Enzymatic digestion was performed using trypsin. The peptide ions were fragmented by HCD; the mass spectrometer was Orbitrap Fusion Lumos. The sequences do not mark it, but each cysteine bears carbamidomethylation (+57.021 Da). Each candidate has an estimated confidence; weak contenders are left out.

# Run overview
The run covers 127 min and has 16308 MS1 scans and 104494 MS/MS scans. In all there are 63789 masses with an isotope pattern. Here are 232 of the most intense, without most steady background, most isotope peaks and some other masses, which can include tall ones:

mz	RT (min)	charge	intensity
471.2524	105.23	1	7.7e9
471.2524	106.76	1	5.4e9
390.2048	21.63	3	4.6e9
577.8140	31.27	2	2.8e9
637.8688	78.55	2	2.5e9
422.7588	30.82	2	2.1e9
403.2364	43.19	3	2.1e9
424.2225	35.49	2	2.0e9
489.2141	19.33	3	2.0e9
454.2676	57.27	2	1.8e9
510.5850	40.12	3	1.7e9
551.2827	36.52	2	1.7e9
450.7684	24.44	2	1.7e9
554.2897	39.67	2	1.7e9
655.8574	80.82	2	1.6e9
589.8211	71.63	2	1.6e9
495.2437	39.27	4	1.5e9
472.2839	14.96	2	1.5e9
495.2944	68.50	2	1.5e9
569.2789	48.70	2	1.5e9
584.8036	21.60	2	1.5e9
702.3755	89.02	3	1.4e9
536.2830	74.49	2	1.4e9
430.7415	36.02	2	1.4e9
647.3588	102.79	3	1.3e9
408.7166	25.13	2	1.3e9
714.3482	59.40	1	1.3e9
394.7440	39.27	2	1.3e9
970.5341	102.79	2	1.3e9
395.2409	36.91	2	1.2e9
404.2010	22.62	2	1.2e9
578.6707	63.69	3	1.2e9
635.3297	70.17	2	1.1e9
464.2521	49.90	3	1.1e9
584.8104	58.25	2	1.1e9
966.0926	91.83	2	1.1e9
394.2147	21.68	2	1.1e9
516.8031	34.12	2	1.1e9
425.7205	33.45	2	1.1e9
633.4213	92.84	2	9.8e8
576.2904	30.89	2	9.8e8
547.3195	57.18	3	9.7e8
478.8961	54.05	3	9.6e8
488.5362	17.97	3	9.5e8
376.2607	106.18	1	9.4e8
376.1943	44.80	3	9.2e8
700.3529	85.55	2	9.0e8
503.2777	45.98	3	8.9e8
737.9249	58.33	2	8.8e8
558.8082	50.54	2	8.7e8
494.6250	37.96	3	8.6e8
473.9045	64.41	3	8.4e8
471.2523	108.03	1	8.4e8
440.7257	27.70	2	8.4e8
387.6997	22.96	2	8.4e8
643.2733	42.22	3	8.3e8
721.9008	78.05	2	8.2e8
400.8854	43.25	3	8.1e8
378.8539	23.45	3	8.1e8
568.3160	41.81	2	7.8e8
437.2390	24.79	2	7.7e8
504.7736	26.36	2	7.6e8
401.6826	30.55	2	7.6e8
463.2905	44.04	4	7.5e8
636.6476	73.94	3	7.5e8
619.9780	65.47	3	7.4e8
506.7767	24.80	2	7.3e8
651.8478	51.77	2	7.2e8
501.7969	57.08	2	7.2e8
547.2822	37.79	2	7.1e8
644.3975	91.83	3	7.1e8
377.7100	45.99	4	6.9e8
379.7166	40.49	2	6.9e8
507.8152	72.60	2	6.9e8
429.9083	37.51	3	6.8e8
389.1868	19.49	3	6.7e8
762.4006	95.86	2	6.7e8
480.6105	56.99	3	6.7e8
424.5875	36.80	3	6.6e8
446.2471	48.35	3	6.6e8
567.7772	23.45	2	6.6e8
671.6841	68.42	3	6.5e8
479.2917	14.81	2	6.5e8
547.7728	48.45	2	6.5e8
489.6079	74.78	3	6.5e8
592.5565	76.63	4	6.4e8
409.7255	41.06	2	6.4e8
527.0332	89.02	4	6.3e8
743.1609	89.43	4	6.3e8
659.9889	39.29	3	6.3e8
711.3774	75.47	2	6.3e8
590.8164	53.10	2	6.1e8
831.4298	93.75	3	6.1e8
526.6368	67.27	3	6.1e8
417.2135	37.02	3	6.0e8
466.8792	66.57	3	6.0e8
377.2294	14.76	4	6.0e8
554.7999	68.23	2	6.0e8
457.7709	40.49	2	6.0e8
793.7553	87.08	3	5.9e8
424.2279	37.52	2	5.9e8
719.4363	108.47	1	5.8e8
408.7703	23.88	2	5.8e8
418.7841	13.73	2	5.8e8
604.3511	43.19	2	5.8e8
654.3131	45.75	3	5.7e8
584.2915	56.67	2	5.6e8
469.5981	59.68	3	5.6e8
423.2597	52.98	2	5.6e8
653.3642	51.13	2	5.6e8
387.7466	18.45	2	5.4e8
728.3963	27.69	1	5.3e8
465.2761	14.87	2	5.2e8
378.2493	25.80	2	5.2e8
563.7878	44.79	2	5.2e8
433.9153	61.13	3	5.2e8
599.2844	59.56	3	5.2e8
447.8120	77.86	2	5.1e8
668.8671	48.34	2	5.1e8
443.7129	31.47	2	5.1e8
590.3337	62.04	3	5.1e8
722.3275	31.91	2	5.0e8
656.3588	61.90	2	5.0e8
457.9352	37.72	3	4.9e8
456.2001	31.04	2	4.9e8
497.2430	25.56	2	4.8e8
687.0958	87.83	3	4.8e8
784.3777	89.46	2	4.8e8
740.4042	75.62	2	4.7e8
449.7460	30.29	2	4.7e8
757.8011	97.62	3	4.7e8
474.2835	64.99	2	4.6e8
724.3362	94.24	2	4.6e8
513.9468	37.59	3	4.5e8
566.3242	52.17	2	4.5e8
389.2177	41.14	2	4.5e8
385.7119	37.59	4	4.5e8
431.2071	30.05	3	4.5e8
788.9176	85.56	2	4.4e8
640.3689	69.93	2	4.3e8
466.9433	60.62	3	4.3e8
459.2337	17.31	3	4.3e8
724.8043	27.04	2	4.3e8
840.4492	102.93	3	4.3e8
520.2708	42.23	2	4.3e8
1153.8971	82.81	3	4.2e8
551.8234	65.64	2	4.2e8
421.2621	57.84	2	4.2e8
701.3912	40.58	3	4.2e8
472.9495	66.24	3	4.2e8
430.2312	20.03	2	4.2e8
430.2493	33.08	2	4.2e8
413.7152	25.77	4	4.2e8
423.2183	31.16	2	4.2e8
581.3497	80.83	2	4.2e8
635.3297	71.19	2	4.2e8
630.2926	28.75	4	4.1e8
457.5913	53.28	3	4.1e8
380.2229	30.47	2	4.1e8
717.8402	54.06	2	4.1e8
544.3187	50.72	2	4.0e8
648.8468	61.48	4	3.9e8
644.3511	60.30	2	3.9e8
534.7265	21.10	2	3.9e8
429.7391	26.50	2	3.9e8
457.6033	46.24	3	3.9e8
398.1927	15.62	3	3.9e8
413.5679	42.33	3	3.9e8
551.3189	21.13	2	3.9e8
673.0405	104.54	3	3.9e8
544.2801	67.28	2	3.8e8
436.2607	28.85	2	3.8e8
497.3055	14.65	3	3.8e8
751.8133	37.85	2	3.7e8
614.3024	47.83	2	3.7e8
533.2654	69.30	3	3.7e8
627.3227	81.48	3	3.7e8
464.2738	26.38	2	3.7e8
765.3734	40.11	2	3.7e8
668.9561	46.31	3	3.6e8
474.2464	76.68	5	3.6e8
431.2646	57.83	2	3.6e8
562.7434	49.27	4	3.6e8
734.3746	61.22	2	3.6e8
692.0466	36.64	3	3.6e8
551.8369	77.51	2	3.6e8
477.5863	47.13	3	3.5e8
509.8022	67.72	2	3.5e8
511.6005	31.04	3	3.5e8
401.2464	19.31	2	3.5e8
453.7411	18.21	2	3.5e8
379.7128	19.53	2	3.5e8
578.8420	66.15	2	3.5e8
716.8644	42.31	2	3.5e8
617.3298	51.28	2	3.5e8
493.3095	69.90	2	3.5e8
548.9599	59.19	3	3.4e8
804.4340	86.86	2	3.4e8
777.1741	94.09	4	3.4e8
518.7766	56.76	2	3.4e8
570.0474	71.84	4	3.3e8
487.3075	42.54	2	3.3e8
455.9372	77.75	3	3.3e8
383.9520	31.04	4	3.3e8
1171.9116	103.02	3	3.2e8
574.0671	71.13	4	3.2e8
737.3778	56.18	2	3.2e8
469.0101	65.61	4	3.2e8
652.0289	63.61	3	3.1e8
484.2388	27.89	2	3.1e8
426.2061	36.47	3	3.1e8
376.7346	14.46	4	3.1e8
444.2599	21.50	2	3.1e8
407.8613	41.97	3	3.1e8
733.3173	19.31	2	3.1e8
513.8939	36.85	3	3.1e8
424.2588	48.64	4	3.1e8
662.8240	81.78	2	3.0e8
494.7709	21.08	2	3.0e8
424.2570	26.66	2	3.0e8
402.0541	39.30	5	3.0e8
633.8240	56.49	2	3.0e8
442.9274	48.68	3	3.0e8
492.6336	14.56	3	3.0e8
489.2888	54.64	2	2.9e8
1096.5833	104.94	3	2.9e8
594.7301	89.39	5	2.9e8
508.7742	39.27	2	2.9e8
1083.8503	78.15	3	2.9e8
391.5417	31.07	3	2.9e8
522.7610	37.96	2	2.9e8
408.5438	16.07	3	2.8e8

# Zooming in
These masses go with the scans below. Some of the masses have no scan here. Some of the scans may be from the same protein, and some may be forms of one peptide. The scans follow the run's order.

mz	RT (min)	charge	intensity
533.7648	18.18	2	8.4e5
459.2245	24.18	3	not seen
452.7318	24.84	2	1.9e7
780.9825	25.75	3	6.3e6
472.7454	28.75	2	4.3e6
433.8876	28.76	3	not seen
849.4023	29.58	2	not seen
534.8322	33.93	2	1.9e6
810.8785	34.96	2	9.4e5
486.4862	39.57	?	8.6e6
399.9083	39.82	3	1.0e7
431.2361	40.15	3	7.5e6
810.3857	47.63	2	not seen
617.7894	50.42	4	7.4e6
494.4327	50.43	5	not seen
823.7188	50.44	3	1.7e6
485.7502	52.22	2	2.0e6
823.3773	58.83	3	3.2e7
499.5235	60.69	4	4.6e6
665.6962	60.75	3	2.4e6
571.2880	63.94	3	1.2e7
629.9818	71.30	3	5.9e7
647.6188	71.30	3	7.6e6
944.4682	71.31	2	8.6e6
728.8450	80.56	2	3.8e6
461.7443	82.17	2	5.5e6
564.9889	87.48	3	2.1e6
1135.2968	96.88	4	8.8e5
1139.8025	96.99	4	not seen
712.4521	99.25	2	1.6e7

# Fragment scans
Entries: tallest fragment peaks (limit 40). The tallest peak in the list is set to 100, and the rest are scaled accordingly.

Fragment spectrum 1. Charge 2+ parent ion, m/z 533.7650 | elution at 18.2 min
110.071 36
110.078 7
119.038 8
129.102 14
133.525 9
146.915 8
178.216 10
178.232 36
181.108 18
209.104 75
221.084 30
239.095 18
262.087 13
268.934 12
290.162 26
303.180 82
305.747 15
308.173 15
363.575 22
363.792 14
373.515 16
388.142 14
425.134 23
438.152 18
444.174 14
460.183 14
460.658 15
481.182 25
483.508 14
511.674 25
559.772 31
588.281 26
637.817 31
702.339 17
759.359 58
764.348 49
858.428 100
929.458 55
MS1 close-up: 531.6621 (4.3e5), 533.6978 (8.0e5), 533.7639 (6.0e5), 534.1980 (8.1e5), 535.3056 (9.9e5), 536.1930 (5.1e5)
What it could be:
1. HAVGHFDQR (confidence 99%)
Ion assignments: Imm-H at 110.071, a2+ at 181.108, b2+ at 209.104, b3-H2O+ at 290.162, y2+ at 303.180, b3+ at 308.173, y5+ at 702.339, y6+ at 759.359, b7+ at 764.348, y7+ at 858.428, y8+ at 929.458

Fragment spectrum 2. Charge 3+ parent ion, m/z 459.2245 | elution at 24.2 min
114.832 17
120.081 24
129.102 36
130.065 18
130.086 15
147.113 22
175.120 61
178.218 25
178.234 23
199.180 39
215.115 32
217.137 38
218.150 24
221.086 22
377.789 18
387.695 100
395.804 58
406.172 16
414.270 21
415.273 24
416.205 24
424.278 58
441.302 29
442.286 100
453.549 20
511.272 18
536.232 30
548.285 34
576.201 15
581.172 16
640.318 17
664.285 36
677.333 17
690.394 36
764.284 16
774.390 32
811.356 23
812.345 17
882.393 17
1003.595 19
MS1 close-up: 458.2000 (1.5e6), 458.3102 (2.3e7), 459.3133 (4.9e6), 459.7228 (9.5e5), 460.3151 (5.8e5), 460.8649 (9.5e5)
What it could be:
1. KDLHAFQCSNR (confidence 99%)
Ion assignments: Imm-F at 120.081, y1+ at 175.120, prec-NH3+++ at 453.549, y4+ at 536.232, b5-NH3+ at 548.285, y5+ at 664.285, y6+ at 811.356, y7+ at 882.393

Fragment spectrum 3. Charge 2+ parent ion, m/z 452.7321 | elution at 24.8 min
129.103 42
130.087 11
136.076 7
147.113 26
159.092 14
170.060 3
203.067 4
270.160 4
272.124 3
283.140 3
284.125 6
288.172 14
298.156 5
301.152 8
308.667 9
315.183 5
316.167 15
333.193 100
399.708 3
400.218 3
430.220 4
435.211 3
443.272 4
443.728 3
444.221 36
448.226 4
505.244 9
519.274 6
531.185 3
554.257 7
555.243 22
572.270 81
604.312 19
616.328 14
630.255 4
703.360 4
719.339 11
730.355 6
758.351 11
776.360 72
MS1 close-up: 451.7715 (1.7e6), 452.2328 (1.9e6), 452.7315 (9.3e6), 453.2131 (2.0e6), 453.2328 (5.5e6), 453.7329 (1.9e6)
What it could be:
1. KGDVGDWK (confidence 99%)
Ion assignments: y1-H2O+ at 129.103, y1-NH3+ at 130.087, y1+ at 147.113, Imm-W at 159.092, internal GDV at 272.124, b3-H2O+ at 283.140, b3-NH3+ at 284.125, b3+ at 301.152, y2-H2O+ at 315.183, y2-NH3+ at 316.167, y2+ at 333.193, b4+ at 400.218, prec-H2O++ at 443.728, prec-NH3++ at 444.221, y4+ at 505.244, b6-H2O+ at 554.257, b6-NH3+ at 555.243, b6+ at 572.270, y5+ at 604.312, y6+ at 719.339, a7+ at 730.355, b7+ at 758.351, y7+ at 776.360

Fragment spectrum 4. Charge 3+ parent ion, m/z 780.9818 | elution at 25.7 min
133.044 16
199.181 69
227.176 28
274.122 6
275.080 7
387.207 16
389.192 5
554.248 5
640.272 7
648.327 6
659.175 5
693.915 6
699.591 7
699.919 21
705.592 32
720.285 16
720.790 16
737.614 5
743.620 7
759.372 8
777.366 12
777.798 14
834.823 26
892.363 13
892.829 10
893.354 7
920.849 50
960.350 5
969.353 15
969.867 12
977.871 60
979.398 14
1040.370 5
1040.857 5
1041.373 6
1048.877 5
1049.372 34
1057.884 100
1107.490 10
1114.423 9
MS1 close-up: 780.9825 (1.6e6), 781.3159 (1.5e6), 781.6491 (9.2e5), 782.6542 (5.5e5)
What it could be:
1. LLCNGDNDCGDQSDEANCRK (confidence 99%)
Ion assignments: Imm-C(cam) at 133.044, a2+ at 199.181, b2+ at 227.176, internal LC at 274.122, internal CN at 275.080, b3+ at 387.207, y6++ at 389.192, y9++ at 554.248, y11++ at 640.272, y5+ at 648.327, y18+++ at 705.592, y12++ at 720.285, y12++ isotope at 720.790, y6+ at 777.366, y13++ at 777.798, y14++ at 834.823, y16++ at 920.849, y17-NH3++ at 969.353, y17++ at 977.871, y18-H2O++ at 1048.877, y18-NH3++ at 1049.372, y18++ at 1057.884, y9+ at 1107.490, y19++ at 1114.423

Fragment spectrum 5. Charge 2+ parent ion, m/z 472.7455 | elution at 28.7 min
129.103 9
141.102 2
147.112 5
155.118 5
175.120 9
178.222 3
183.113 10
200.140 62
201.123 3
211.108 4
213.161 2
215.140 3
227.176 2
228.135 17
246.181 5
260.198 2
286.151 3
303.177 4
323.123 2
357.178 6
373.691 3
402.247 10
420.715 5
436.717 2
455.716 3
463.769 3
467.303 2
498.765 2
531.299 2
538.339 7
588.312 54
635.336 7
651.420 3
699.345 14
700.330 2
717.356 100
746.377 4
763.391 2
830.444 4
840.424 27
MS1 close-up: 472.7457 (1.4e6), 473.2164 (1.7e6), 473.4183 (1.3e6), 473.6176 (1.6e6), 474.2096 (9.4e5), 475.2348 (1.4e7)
What it could be:
1. NLEGEVQR (confidence 99%)
Ion assignments: y1+ at 175.120, a2+ at 200.140, b2-NH3+ at 211.108, b2+ at 228.135, y2-NH3+ at 286.151, y2+ at 303.177, b3+ at 357.178, y3+ at 402.247, y5+ at 588.312, y6-H2O+ at 699.345, y6-NH3+ at 700.330, y6+ at 717.356, y7+ at 830.444

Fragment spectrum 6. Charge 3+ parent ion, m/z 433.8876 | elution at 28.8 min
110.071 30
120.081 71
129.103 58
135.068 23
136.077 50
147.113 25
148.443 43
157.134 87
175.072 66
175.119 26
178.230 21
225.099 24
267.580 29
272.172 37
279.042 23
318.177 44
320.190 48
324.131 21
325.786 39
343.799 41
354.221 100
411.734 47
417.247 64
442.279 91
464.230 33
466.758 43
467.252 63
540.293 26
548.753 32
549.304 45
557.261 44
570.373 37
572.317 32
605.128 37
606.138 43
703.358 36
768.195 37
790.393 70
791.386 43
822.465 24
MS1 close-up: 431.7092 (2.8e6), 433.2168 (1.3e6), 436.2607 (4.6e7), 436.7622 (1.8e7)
What it could be:
1. DSFQDHKGLPR (confidence 99%)
Ion assignments: Imm-H at 110.071, Imm-F at 120.081, a2+ at 175.072, y1+ at 175.119, y2+ at 272.172, y6++ at 354.221, y7++ at 411.734, y4+ at 442.279, y8-H2O++ at 466.758, y8-NH3++ at 467.252, y9-H2O++ at 540.293, y9++ at 549.304, y5+ at 570.373, y7+ at 822.465

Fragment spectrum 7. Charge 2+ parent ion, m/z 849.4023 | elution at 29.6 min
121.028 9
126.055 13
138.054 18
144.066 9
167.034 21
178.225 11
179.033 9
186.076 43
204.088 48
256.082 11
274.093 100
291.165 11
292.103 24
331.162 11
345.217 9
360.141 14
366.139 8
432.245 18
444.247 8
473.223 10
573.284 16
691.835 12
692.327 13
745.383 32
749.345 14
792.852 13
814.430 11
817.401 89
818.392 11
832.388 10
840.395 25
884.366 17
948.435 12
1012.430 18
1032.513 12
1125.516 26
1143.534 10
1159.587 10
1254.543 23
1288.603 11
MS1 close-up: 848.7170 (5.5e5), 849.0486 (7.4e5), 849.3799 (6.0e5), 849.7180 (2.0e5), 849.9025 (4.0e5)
What it could be:
1. ISDKELQEM(ox)STEGSK (confidence 99%)
Ion assignments: y3+ at 291.165, internal SDK at 331.162, b4+ at 444.247, b5+ at 573.284, y12++ at 691.835, y13++ at 749.345, y14++ at 792.852, b7+ at 814.430, prec-CH4SO++ at 817.401, prec-H2O++ at 840.395, y8+ at 884.366, y9+ at 1012.430, y10+ at 1125.516, y11+ at 1254.543

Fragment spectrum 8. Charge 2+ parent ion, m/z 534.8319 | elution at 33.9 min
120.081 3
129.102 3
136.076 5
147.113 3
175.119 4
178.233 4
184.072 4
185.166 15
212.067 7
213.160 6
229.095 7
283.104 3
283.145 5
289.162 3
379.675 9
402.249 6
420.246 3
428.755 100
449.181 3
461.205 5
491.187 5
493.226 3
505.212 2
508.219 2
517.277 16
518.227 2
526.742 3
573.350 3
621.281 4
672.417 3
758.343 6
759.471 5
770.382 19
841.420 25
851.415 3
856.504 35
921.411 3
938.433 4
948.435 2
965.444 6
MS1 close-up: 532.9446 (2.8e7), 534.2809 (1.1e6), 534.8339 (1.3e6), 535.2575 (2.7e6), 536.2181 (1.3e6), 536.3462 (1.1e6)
What it could be:
1. LVPSVNGVRK (confidence 90%)
Ion assignments: y1-H2O+ at 129.102, y1+ at 147.113, a2+ at 185.166, b2+ at 213.160, y8-NH3++ at 420.246, y8++ at 428.755, y5+ at 573.350, y6+ at 672.417, y8+ at 856.504
Looks chimeric with: FYHQCWK (2+), giving y3+ at 493.226, y4+ at 621.281, y5+ at 758.343, y6+ at 921.411

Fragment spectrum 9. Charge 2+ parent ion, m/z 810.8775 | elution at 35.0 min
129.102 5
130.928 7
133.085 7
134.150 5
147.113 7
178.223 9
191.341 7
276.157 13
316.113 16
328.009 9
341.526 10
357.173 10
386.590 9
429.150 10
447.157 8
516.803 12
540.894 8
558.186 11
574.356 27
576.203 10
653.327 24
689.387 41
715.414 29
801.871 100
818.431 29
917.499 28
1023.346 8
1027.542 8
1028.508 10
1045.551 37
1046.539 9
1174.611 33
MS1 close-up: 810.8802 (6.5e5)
What it could be:
1. EGEMEQVEN(deam)GLKEK (confidence 99%)
Ion assignments: y1-H2O+ at 129.102, y1+ at 147.113, y2+ at 276.157, b3+ at 316.113, b4-H2O+ at 429.150, b4+ at 447.157, b5-H2O+ at 558.186, y5+ at 574.356, b5+ at 576.203, y11++ at 653.327, y6+ at 689.387, prec-H2O++ at 801.871, y7+ at 818.431, y8+ at 917.499, y9-H2O+ at 1027.542, y9+ at 1045.551, y10+ at 1174.611

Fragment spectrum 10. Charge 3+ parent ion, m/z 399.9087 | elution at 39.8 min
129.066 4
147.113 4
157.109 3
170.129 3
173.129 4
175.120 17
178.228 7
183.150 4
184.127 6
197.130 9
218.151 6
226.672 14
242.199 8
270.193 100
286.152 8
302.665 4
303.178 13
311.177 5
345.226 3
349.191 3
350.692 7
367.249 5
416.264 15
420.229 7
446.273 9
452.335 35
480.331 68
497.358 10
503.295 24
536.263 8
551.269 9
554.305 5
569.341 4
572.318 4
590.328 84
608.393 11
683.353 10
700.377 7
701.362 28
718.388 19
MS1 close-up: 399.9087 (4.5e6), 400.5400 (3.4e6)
What it could be:
1. RIPIQSSLQR (confidence 99%)
Ion assignments: y1-H2O+ at 157.109, y1+ at 175.120, b3++ at 184.127, a2+ at 242.199, b2+ at 270.193, y2-NH3+ at 286.152, y2+ at 303.178, y6-H2O++ at 350.692, b3+ at 367.249, y3+ at 416.264, a4+ at 452.335, b4+ at 480.331, y4+ at 503.295, y5-H2O+ at 572.318, y5+ at 590.328, b5+ at 608.393, y6-H2O+ at 700.377, y6-NH3+ at 701.362, y6+ at 718.388
Looks chimeric with: VAHNNLMAMAK (3+), giving y1+ at 147.113, y2+ at 218.151, y3+ at 349.191, y4+ at 420.229, b5+ at 536.263, y5+ at 551.269

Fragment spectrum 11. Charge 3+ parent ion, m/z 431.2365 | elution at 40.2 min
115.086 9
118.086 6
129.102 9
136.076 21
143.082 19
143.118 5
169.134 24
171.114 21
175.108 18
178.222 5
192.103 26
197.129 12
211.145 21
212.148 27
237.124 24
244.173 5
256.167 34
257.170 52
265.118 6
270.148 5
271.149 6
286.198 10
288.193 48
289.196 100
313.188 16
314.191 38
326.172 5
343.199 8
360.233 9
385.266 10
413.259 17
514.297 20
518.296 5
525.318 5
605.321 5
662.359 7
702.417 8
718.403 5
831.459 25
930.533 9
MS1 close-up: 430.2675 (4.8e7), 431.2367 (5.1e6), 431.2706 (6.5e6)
What it could be:
1. YTPVEAIEKNK (confidence 99%)
Ion assignments: y1-H2O+ at 129.102, Imm-Y at 136.076, a2+ at 237.124, b2+ at 265.118, y6-NH3++ at 343.199, y9++ at 514.297, y4+ at 518.296, y6+ at 702.417, y7+ at 831.459, y8+ at 930.533

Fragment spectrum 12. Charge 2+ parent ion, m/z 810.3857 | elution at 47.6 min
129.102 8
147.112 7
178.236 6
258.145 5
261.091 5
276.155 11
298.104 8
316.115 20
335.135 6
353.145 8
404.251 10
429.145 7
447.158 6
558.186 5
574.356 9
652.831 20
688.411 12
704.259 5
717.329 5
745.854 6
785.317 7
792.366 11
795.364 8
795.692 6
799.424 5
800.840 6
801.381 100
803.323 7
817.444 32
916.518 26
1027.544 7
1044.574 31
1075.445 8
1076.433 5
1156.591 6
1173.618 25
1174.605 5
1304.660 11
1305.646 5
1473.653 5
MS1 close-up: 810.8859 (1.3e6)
Relative to scan 9, the neutral mass is about 0.98 Da lighter. The peaks in common include that scan's b3+, b4+, y1+, y2+ and y5+. Moved by the same mass: that scan's y6+ to 688.411, y7+ to 817.444, y8+ to 916.518, y9+ to 1044.574, y10+ to 1173.618.
What it could be:
1. EGEMEQVENGLKEK (confidence 99%)
Ion assignments: y1-H2O+ at 129.102, y1+ at 147.112, y2-H2O+ at 258.145, internal EM at 261.091, y2+ at 276.155, b3-H2O+ at 298.104, b3+ at 316.115, y3+ at 404.251, b4-H2O+ at 429.145, b4+ at 447.158, b5-H2O+ at 558.186, y5+ at 574.356, y11++ at 652.831, y6+ at 688.411, b6+ at 704.259, y13++ at 745.854, b7-H2O+ at 785.317, y7-H2O+ at 799.424, prec-H2O++ at 801.381, b7+ at 803.323, y7+ at 817.444, y8+ at 916.518, y9-NH3+ at 1027.544, y9+ at 1044.574, y10-NH3+ at 1156.591, y10+ at 1173.618, y11+ at 1304.660, b13+ at 1473.653

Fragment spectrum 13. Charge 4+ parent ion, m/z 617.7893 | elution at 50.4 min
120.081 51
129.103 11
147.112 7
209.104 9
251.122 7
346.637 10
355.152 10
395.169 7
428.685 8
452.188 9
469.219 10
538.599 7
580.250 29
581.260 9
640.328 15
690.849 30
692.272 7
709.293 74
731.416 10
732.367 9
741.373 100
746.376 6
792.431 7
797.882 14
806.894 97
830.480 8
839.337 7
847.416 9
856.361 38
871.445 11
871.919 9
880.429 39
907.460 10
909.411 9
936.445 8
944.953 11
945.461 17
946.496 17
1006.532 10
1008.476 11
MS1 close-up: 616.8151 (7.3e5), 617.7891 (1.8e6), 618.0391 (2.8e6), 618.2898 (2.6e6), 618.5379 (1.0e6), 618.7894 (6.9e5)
What it could be:
1. AHGEGQEFMTTCLVDKEEMKK (confidence 99%)
Ion assignments: Imm-F at 120.081, y1-H2O+ at 129.103, y1+ at 147.112, b2+ at 209.104, b7-NH3++ at 346.637, b7++ at 355.152, b4+ at 395.169, b8++ at 428.685, b5+ at 452.188, b6+ at 580.250, y10++ at 640.328, y11++ at 690.849, b7-NH3+ at 692.272, b7+ at 709.293, y12-H2O++ at 732.367, y12++ at 741.373, y6+ at 792.431, y13-H2O++ at 797.882, y13++ at 806.894, b8-NH3+ at 839.337, b8+ at 856.361, y14-NH3++ at 871.919, y14++ at 880.429, y7+ at 907.460, y15-NH3++ at 936.445, y15++ at 944.953, y15++ isotope at 945.461, y8+ at 1006.532

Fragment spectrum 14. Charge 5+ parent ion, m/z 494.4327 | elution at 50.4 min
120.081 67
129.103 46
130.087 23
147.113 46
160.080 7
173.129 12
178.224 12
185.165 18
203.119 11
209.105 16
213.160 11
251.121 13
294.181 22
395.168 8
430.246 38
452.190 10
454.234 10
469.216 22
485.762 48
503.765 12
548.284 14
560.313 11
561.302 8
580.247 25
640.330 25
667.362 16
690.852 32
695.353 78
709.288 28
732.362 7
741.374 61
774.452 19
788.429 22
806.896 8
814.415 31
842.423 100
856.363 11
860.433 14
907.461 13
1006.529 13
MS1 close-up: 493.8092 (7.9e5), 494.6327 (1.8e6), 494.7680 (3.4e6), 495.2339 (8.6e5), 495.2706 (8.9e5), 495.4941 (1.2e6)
Same neutral mass as scan 13, in a different charge state and at about the same time. Recurring here: scan 13's b8+, y1+, y7+, y8+, y10++, y11++, y12++ and y13++.
What it could be:
1. AHGEGQEFMTTCLVDKEEMKK (confidence 99%)
Ion assignments: Imm-F at 120.081, y1-H2O+ at 129.103, y1-NH3+ at 130.087, y1+ at 147.113, internal LV-CO at 185.165, b2+ at 209.105, internal LV at 213.160, b4+ at 395.168, b5+ at 452.190, y7++ at 454.234, y8++ at 503.765, y9++ at 560.313, b6+ at 580.247, y10++ at 640.330, y11++ at 690.852, b7+ at 709.288, y12-H2O++ at 732.362, y12++ at 741.374, y13++ at 806.896, b8+ at 856.363, y7+ at 907.461, y8+ at 1006.529

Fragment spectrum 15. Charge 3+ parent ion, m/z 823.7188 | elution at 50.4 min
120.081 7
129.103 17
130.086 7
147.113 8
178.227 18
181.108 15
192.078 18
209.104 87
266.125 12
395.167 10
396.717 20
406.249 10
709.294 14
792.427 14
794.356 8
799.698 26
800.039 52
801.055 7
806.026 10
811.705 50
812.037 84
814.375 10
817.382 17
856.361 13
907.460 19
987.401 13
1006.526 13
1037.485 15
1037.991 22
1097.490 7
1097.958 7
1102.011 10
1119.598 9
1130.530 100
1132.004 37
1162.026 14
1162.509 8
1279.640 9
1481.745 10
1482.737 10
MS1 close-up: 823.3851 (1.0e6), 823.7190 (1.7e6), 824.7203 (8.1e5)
What it could be:
1. AHGEGQEFMTTCLVDKEEMKK with an M+1 precursor (confidence 99%)
Ion assignments: Imm-F at 120.081, y1-H2O+ at 129.103, y1-NH3+ at 130.086, y1+ at 147.113, a2+ at 181.108, b2+ at 209.104, b3+ at 266.125, b4+ at 395.167, y6++ at 396.717, y3+ at 406.249, b7+ at 709.294, y6+ at 792.427, y20+++ at 799.698, y20+++ isotope at 800.039, prec-H2O+++ at 817.382, b8+ at 856.361, y7+ at 907.460, b9+ at 987.401, y8+ at 1006.526, y17++ at 1037.485, y17++ isotope at 1037.991, y18++ at 1102.011, y9+ at 1119.598, y19++ at 1130.530, y10+ at 1279.640, y12+ at 1481.745, y12+ isotope at 1482.737

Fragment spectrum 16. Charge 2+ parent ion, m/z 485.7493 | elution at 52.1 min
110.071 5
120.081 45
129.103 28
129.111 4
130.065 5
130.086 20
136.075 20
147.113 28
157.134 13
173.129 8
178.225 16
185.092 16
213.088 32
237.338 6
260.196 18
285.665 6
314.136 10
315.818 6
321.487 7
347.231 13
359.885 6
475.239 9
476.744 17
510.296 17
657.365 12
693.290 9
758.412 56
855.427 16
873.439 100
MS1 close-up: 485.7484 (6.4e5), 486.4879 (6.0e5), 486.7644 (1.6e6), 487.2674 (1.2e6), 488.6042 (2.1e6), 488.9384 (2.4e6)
What it could be:
1. PDTFYSLK (confidence 99%)
Ion assignments: Imm-F at 120.081, y1-H2O+ at 129.103, y1-NH3+ at 130.086, Imm-Y at 136.075, y1+ at 147.113, a2+ at 185.092, b2+ at 213.088, y2+ at 260.196, b3+ at 314.136, y3+ at 347.231, prec-H2O++ at 476.744, y4+ at 510.296, y5+ at 657.365, b6-H2O+ at 693.290, y6+ at 758.412, y7-H2O+ at 855.427, y7+ at 873.439

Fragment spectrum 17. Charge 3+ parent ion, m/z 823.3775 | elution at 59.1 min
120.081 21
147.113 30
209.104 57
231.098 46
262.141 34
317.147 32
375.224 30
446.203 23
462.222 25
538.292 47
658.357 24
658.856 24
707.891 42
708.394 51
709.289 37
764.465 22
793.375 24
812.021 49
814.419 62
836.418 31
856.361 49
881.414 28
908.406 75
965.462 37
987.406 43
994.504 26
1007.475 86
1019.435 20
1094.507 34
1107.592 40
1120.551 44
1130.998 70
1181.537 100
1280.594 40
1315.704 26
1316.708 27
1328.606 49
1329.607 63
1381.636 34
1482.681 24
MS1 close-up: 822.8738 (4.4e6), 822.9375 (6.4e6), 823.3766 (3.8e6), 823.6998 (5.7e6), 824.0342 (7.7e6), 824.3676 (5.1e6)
The same neutral mass as scan 14, in a different charge state, but 9 min later. Shared peaks include that scan's b2+, b7+, b8+ and y1+.
What it could be:
1. AHGEGQEFMTTCLVDKEEMKK (confidence 90%)
Ion assignments: Imm-F at 120.081, y1+ at 147.113, b2+ at 209.104, b7+ at 709.289, b8+ at 856.361, b9+ at 987.406
Looks chimeric with: TEVSNNHVLIYLDK (2+), giving b2+ at 231.098, y2+ at 262.141, y3+ at 375.224, y4+ at 538.292, b8+ at 881.414, b9+ at 994.504, b10+ at 1107.592, y11+ at 1315.704

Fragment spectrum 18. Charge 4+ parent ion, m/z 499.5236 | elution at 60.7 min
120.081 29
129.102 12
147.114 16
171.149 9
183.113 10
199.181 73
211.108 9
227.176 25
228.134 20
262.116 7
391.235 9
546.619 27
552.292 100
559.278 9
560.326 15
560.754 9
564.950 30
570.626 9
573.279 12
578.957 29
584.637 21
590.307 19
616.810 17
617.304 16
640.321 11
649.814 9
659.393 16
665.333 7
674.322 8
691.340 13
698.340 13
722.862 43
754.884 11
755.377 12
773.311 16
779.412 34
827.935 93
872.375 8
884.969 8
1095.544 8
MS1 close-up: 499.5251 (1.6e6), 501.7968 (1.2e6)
What it could be:
1. ILNPLDREEQQVHYLK (confidence 90%)
Ion assignments: y1-H2O+ at 129.102, y1+ at 147.114, a2+ at 199.181, b2+ at 227.176, internal LN at 228.134, y13+++ at 552.292, y4+ at 560.326, y14+++ at 590.307, y5+ at 659.393, y11++ at 722.862, y12++ at 779.412, y13++ at 827.935

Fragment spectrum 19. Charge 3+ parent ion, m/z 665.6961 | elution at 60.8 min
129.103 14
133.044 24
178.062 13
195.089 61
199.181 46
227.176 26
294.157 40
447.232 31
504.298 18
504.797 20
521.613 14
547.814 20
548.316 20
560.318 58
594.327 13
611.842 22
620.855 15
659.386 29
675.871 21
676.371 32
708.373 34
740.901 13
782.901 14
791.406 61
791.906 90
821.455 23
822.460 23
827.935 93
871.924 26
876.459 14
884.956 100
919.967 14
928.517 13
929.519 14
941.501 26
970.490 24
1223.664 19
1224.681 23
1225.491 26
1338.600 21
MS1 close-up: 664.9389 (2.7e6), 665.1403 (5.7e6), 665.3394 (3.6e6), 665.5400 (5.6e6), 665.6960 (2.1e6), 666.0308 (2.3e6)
The same neutral mass as scan 18, in a different charge state and at about the same time. Recurring here: scan 18's b2+, y4+, y5+ and y13++.
What it could be:
1. ILNPLDREEQQVHYLK (confidence 90%)
Ion assignments: y1-H2O+ at 129.103, a2+ at 199.181, b2+ at 227.176, y4+ at 560.318, y5+ at 659.386, y13++ at 827.935, y14++ at 884.956, y15++ at 941.501

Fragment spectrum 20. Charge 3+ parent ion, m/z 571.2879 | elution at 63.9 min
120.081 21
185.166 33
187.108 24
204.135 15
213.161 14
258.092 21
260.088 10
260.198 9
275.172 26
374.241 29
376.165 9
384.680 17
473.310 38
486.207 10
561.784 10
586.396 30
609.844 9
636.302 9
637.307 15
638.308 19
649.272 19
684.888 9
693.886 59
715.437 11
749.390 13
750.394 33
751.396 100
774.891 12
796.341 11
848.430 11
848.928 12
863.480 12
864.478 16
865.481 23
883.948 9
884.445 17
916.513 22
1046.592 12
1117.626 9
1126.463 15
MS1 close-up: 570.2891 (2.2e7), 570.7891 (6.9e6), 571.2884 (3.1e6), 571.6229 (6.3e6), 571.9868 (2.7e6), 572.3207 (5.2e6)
What it could be:
1. SFHNYFGGSEIVVAGK (confidence 99%)
Ion assignments: Imm-F at 120.081, y2-NH3+ at 187.108, y2+ at 204.135, y3+ at 275.172, y4+ at 374.241, y5+ at 473.310, b4+ at 486.207, y6+ at 586.396, b5+ at 649.272, y7+ at 715.437, b6+ at 796.341, y10+ at 916.513, b10+ at 1126.463

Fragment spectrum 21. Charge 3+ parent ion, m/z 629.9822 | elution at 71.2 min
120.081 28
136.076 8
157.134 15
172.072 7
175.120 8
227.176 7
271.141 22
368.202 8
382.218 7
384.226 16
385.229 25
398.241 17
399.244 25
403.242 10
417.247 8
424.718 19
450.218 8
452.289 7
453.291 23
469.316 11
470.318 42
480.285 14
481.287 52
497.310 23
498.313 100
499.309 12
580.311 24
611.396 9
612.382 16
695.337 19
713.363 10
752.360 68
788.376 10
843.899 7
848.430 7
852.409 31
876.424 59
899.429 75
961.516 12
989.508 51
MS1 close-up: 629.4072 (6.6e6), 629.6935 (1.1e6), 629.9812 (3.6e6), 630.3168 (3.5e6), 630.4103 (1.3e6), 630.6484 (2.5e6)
What it could be:
1. ALQERDYIFGDYIER (confidence 99%)
Ion assignments: Imm-F at 120.081, Imm-Y at 136.076, a2+ at 157.134, y1+ at 175.120, y3+ at 417.247, y7++ at 450.218, y4+ at 580.311, y5+ at 695.337, b6+ at 713.363, y6+ at 752.360, y12++ at 788.376, y13-NH3++ at 843.899, a7+ at 848.430, y13++ at 852.409, b7+ at 876.424, y7+ at 899.429, a8+ at 961.516, b8+ at 989.508

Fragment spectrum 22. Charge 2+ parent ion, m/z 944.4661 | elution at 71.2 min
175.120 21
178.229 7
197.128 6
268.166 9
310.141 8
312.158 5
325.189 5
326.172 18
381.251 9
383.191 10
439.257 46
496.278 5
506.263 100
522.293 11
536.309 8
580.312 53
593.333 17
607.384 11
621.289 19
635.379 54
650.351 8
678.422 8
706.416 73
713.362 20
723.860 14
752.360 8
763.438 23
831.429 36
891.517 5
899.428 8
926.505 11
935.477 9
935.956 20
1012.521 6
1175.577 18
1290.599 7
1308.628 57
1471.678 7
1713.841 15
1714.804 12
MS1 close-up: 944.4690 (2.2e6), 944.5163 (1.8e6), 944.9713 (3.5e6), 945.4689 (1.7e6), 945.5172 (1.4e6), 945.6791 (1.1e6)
The same neutral mass as scan 21, in a different charge state and at about the same time. Recurring here: that scan's b6+, y1+, y4+, y6+ and y7+.
What it could be:
1. ALQERDYIFGDYIER (confidence 99%)
Ion assignments: y1+ at 175.120, y4+ at 580.312, b6+ at 713.362, y11++ at 723.860, y6+ at 752.360, y7+ at 899.428, prec-NH3++ at 935.956, y8+ at 1012.521, y9+ at 1175.577, y10+ at 1290.599, b11+ at 1308.628, b12+ at 1471.678

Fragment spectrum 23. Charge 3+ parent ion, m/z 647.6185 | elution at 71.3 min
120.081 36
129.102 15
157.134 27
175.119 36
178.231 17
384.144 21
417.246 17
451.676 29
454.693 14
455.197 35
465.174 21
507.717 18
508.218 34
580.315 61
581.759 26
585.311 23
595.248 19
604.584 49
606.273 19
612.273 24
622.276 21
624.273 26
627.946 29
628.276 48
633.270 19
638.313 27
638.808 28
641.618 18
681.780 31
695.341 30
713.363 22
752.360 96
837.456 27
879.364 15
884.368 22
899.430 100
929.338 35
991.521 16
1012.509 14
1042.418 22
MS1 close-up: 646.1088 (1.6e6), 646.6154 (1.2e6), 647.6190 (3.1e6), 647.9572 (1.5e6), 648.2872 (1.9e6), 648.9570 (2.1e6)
Relative to scan 21, this peptide measures about 52.91 Da heavier. Shared peaks include that scan's y1+, y3+, y4+, y5+, y6+ and y7+. Moved by the same mass: scan 21's b7+ to 929.338, b8+ to 1042.418.
What it could be:
1. ALQERDYIFGDYIER with an iron(III) ion in place of three protons (+52.911 Da) (unlocalised) (confidence 90%)
Ion assignments: Imm-F at 120.081, a2+ at 157.134, y1+ at 175.119, y3+ at 417.246, b7++ at 465.174, y4+ at 580.315, b9++ at 595.248, prec-H2O+++ at 641.618, y5+ at 695.341, y6+ at 752.360, y7+ at 899.430, b7+ at 929.338, y8+ at 1012.509, b8+ at 1042.418

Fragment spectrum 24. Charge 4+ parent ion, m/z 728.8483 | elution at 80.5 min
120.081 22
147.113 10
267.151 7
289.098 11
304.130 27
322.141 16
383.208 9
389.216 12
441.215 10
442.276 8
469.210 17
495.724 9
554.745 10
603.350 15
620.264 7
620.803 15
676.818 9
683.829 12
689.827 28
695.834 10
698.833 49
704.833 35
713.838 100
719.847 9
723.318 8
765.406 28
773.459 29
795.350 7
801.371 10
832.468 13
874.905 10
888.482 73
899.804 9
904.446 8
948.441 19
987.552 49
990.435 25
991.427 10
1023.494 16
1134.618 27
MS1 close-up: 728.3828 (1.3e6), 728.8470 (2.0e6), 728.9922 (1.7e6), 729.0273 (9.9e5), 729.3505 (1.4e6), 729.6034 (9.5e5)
What it could be:
1. CTASNVLGSATHDFQVTVEEPPHWTK with an M+1 precursor (confidence 45%)
2. CTASN(deam)VLGSATHDFQVTVEEPPHWTK (confidence 10%)
Deamidation and a 13C precursor both add about 1 Da.
Ion assignments (top candidate): Imm-F at 120.081, y1+ at 147.113, y6++ at 383.208, y6+ at 765.406, b15++ at 795.350, y8+ at 1023.494

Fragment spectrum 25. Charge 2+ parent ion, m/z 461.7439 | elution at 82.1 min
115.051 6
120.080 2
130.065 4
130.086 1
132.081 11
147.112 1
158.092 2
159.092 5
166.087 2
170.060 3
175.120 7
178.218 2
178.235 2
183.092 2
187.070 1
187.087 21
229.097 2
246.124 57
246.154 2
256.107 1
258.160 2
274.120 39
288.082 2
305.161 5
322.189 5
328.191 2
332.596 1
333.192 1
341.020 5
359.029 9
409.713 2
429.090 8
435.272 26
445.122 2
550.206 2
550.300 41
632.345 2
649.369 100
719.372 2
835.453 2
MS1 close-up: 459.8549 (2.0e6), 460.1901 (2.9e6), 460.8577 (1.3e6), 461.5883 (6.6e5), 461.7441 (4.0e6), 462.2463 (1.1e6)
What it could be:
1. SWVDIFR (confidence 99%)
Ion assignments: Imm-F at 120.080, y1-NH3+ at 158.092, Imm-W at 159.092, y1+ at 175.120, a2+ at 246.124, b2-H2O+ at 256.107, b2+ at 274.120, y2-NH3+ at 305.161, y2+ at 322.189, internal VDI at 328.191, y6-NH3++ at 409.713, y3+ at 435.272, y4+ at 550.300, y5-NH3+ at 632.345, y5+ at 649.369, y6+ at 835.453

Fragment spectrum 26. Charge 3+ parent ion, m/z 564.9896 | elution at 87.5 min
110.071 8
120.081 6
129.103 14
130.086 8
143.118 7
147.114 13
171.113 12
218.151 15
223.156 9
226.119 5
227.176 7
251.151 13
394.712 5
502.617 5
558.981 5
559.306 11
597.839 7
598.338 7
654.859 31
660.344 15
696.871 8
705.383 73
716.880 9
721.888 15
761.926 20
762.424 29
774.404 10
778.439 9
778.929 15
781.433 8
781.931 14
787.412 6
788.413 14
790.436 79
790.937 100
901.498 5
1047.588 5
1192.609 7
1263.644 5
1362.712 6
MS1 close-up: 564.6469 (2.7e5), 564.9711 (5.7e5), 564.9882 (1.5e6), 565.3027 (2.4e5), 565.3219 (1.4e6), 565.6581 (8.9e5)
What it could be:
1. LGLTNFNAIRDFIAK (confidence 99%)
Ion assignments: Imm-F at 120.081, y1-H2O+ at 129.103, y1-NH3+ at 130.086, a2+ at 143.118, y1+ at 147.114, b2+ at 171.113, y2+ at 218.151, prec-H2O+++ at 558.981, y10++ at 597.839, y10++ isotope at 598.338, y11++ at 654.859, y12-NH3++ at 696.871, y12++ at 705.383, y13++ at 761.926, y13++ isotope at 762.424, y14-H2O++ at 781.433, y14-H2O++ isotope at 781.931, y14++ at 790.436, y14++ isotope at 790.937, b12+ at 1362.712

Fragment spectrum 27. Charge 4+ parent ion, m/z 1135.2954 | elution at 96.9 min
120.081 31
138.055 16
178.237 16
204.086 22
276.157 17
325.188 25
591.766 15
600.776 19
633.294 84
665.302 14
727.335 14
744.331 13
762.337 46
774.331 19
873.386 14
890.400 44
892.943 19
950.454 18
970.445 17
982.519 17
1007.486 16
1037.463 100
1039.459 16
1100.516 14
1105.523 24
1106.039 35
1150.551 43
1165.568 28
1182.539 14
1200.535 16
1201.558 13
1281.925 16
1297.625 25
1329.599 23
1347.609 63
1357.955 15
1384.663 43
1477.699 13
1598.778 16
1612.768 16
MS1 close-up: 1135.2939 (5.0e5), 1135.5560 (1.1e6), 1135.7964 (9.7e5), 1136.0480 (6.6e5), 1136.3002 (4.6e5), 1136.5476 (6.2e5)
What it could be:
1. EGSQEKDPVETFPVQLDLTTNPQGESLDVSFLFQEPMEEK (confidence 90%)
Ion assignments: Imm-F at 120.081, y2+ at 276.157, internal PVQ at 325.188, b11-H2O++ at 591.766, b11++ at 600.776, y5+ at 633.294, b12-H2O++ at 665.302, y6-H2O+ at 744.331, y6+ at 762.337, b7+ at 774.331, y7+ at 890.400, b16++ at 892.943, b17++ at 950.454, b9+ at 970.445, y8+ at 1037.463, y19++ at 1105.523, y9+ at 1150.551, b11-H2O+ at 1182.539, b11+ at 1200.535, y10+ at 1297.625, b12-H2O+ at 1329.599, b12+ at 1347.609, y11+ at 1384.663, b30-NH3++ at 1612.768

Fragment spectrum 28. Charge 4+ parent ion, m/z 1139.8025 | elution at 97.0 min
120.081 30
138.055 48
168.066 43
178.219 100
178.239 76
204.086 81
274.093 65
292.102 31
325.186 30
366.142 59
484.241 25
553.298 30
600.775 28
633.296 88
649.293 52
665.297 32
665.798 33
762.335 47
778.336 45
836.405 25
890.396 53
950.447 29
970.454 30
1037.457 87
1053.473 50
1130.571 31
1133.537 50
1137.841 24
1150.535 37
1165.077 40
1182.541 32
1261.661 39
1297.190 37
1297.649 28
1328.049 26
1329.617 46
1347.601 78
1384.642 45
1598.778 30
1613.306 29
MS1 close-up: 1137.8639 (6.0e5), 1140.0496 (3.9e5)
What it could be:
1. EGSQEKDPVETFPVQLDLTTNP(ox)QGESLDVSFLFQEPMEEK with an M+2 precursor (confidence 65%)
2. EGSQEKDPVETFPVQLDLTTNPQGESLDVSFLFQEPM(ox)EEK with an M+2 precursor (confidence 25%)
Localization is not certain.
Ion assignments (top candidate): Imm-F at 120.081, internal PVQ at 325.186, internal PVQLD at 553.298, b11++ at 600.775, y5+ at 633.296, b12-H2O++ at 665.297, b12-NH3++ at 665.798, y6+ at 762.335, b15++ at 836.405, y7+ at 890.396, b17++ at 950.447, b9+ at 970.454, y8+ at 1037.457, y9-NH3+ at 1133.537, y9+ at 1150.535, b21++ at 1165.077, b11-H2O+ at 1182.541, b12-H2O+ at 1329.617, b12+ at 1347.601, y11+ at 1384.642

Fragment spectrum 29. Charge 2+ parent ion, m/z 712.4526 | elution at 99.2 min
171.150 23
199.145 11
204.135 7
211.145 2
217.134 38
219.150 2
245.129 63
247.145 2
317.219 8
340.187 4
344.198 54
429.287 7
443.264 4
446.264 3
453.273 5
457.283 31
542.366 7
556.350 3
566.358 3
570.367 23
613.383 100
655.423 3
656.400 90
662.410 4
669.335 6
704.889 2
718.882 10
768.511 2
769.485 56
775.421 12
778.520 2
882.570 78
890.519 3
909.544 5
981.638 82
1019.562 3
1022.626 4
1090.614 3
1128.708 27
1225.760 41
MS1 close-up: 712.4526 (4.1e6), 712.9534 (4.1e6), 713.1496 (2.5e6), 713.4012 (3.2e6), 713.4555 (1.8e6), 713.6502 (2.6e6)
What it could be:
1. VVPFVLLPLEIGK (confidence 99%)
Ion assignments: a2+ at 171.150, b2+ at 199.145, y2+ at 204.135, internal LP at 211.145, internal PF-CO at 217.134, internal FV-CO at 219.150, internal PF at 245.129, internal FV at 247.145, y3+ at 317.219, internal PLE at 340.187, internal VPF at 344.198, b4+ at 443.264, y4+ at 446.264, internal LPLE at 453.273, internal PFVL at 457.283, internal PFVLL at 570.367, y11++ at 613.383, b6+ at 655.423, y6+ at 656.400, b7+ at 768.511, y7+ at 769.485, y8+ at 882.570, y9+ at 981.638, y10+ at 1128.708, y11+ at 1225.760

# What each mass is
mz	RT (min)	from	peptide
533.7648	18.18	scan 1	HAVGHFDQR
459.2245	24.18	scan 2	KDLHAFQCSNR
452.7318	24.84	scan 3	KGDVGDWK
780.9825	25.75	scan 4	LLCNGDNDCGDQSDEANCRK
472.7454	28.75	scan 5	NLEGEVQR
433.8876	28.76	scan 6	DSFQDHKGLPR
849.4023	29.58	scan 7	ISDKELQEM(ox)STEGSK
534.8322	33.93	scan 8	LVPSVNGVRK
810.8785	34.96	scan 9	EGEMEQVEN(deam)GLKEK
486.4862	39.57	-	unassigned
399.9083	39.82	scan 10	RIPIQSSLQR
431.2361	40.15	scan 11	YTPVEAIEKNK
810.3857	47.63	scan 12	EGEMEQVENGLKEK
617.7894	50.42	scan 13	AHGEGQEFMTTCLVDKEEMKK
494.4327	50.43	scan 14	AHGEGQEFMTTCLVDKEEMKK
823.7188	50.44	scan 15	AHGEGQEFMTTCLVDKEEMKK with an M+1 precursor
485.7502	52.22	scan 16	PDTFYSLK
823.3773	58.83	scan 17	AHGEGQEFMTTCLVDKEEMKK
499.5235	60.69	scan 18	ILNPLDREEQQVHYLK
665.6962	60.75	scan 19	ILNPLDREEQQVHYLK
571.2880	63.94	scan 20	SFHNYFGGSEIVVAGK
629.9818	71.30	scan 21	ALQERDYIFGDYIER
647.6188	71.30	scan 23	ALQERDYIFGDYIER + an iron(III) ion in place of three protons (+52.911 Da) (site open)
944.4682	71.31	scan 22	ALQERDYIFGDYIER
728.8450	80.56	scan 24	CTASNVLGSATHDFQVTVEEPPHWTK with an M+1 precursor (only a guess)
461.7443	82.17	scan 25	SWVDIFR
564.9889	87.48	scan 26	LGLTNFNAIRDFIAK
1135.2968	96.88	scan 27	EGSQEKDPVETFPVQLDLTTNPQGESLDVSFLFQEPMEEK
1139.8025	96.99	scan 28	EGSQEKDPVETFPVQLDLTTNP(ox)QGESLDVSFLFQEPMEEK with an M+2 precursor (site uncertain)
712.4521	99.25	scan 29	VVPFVLLPLEIGK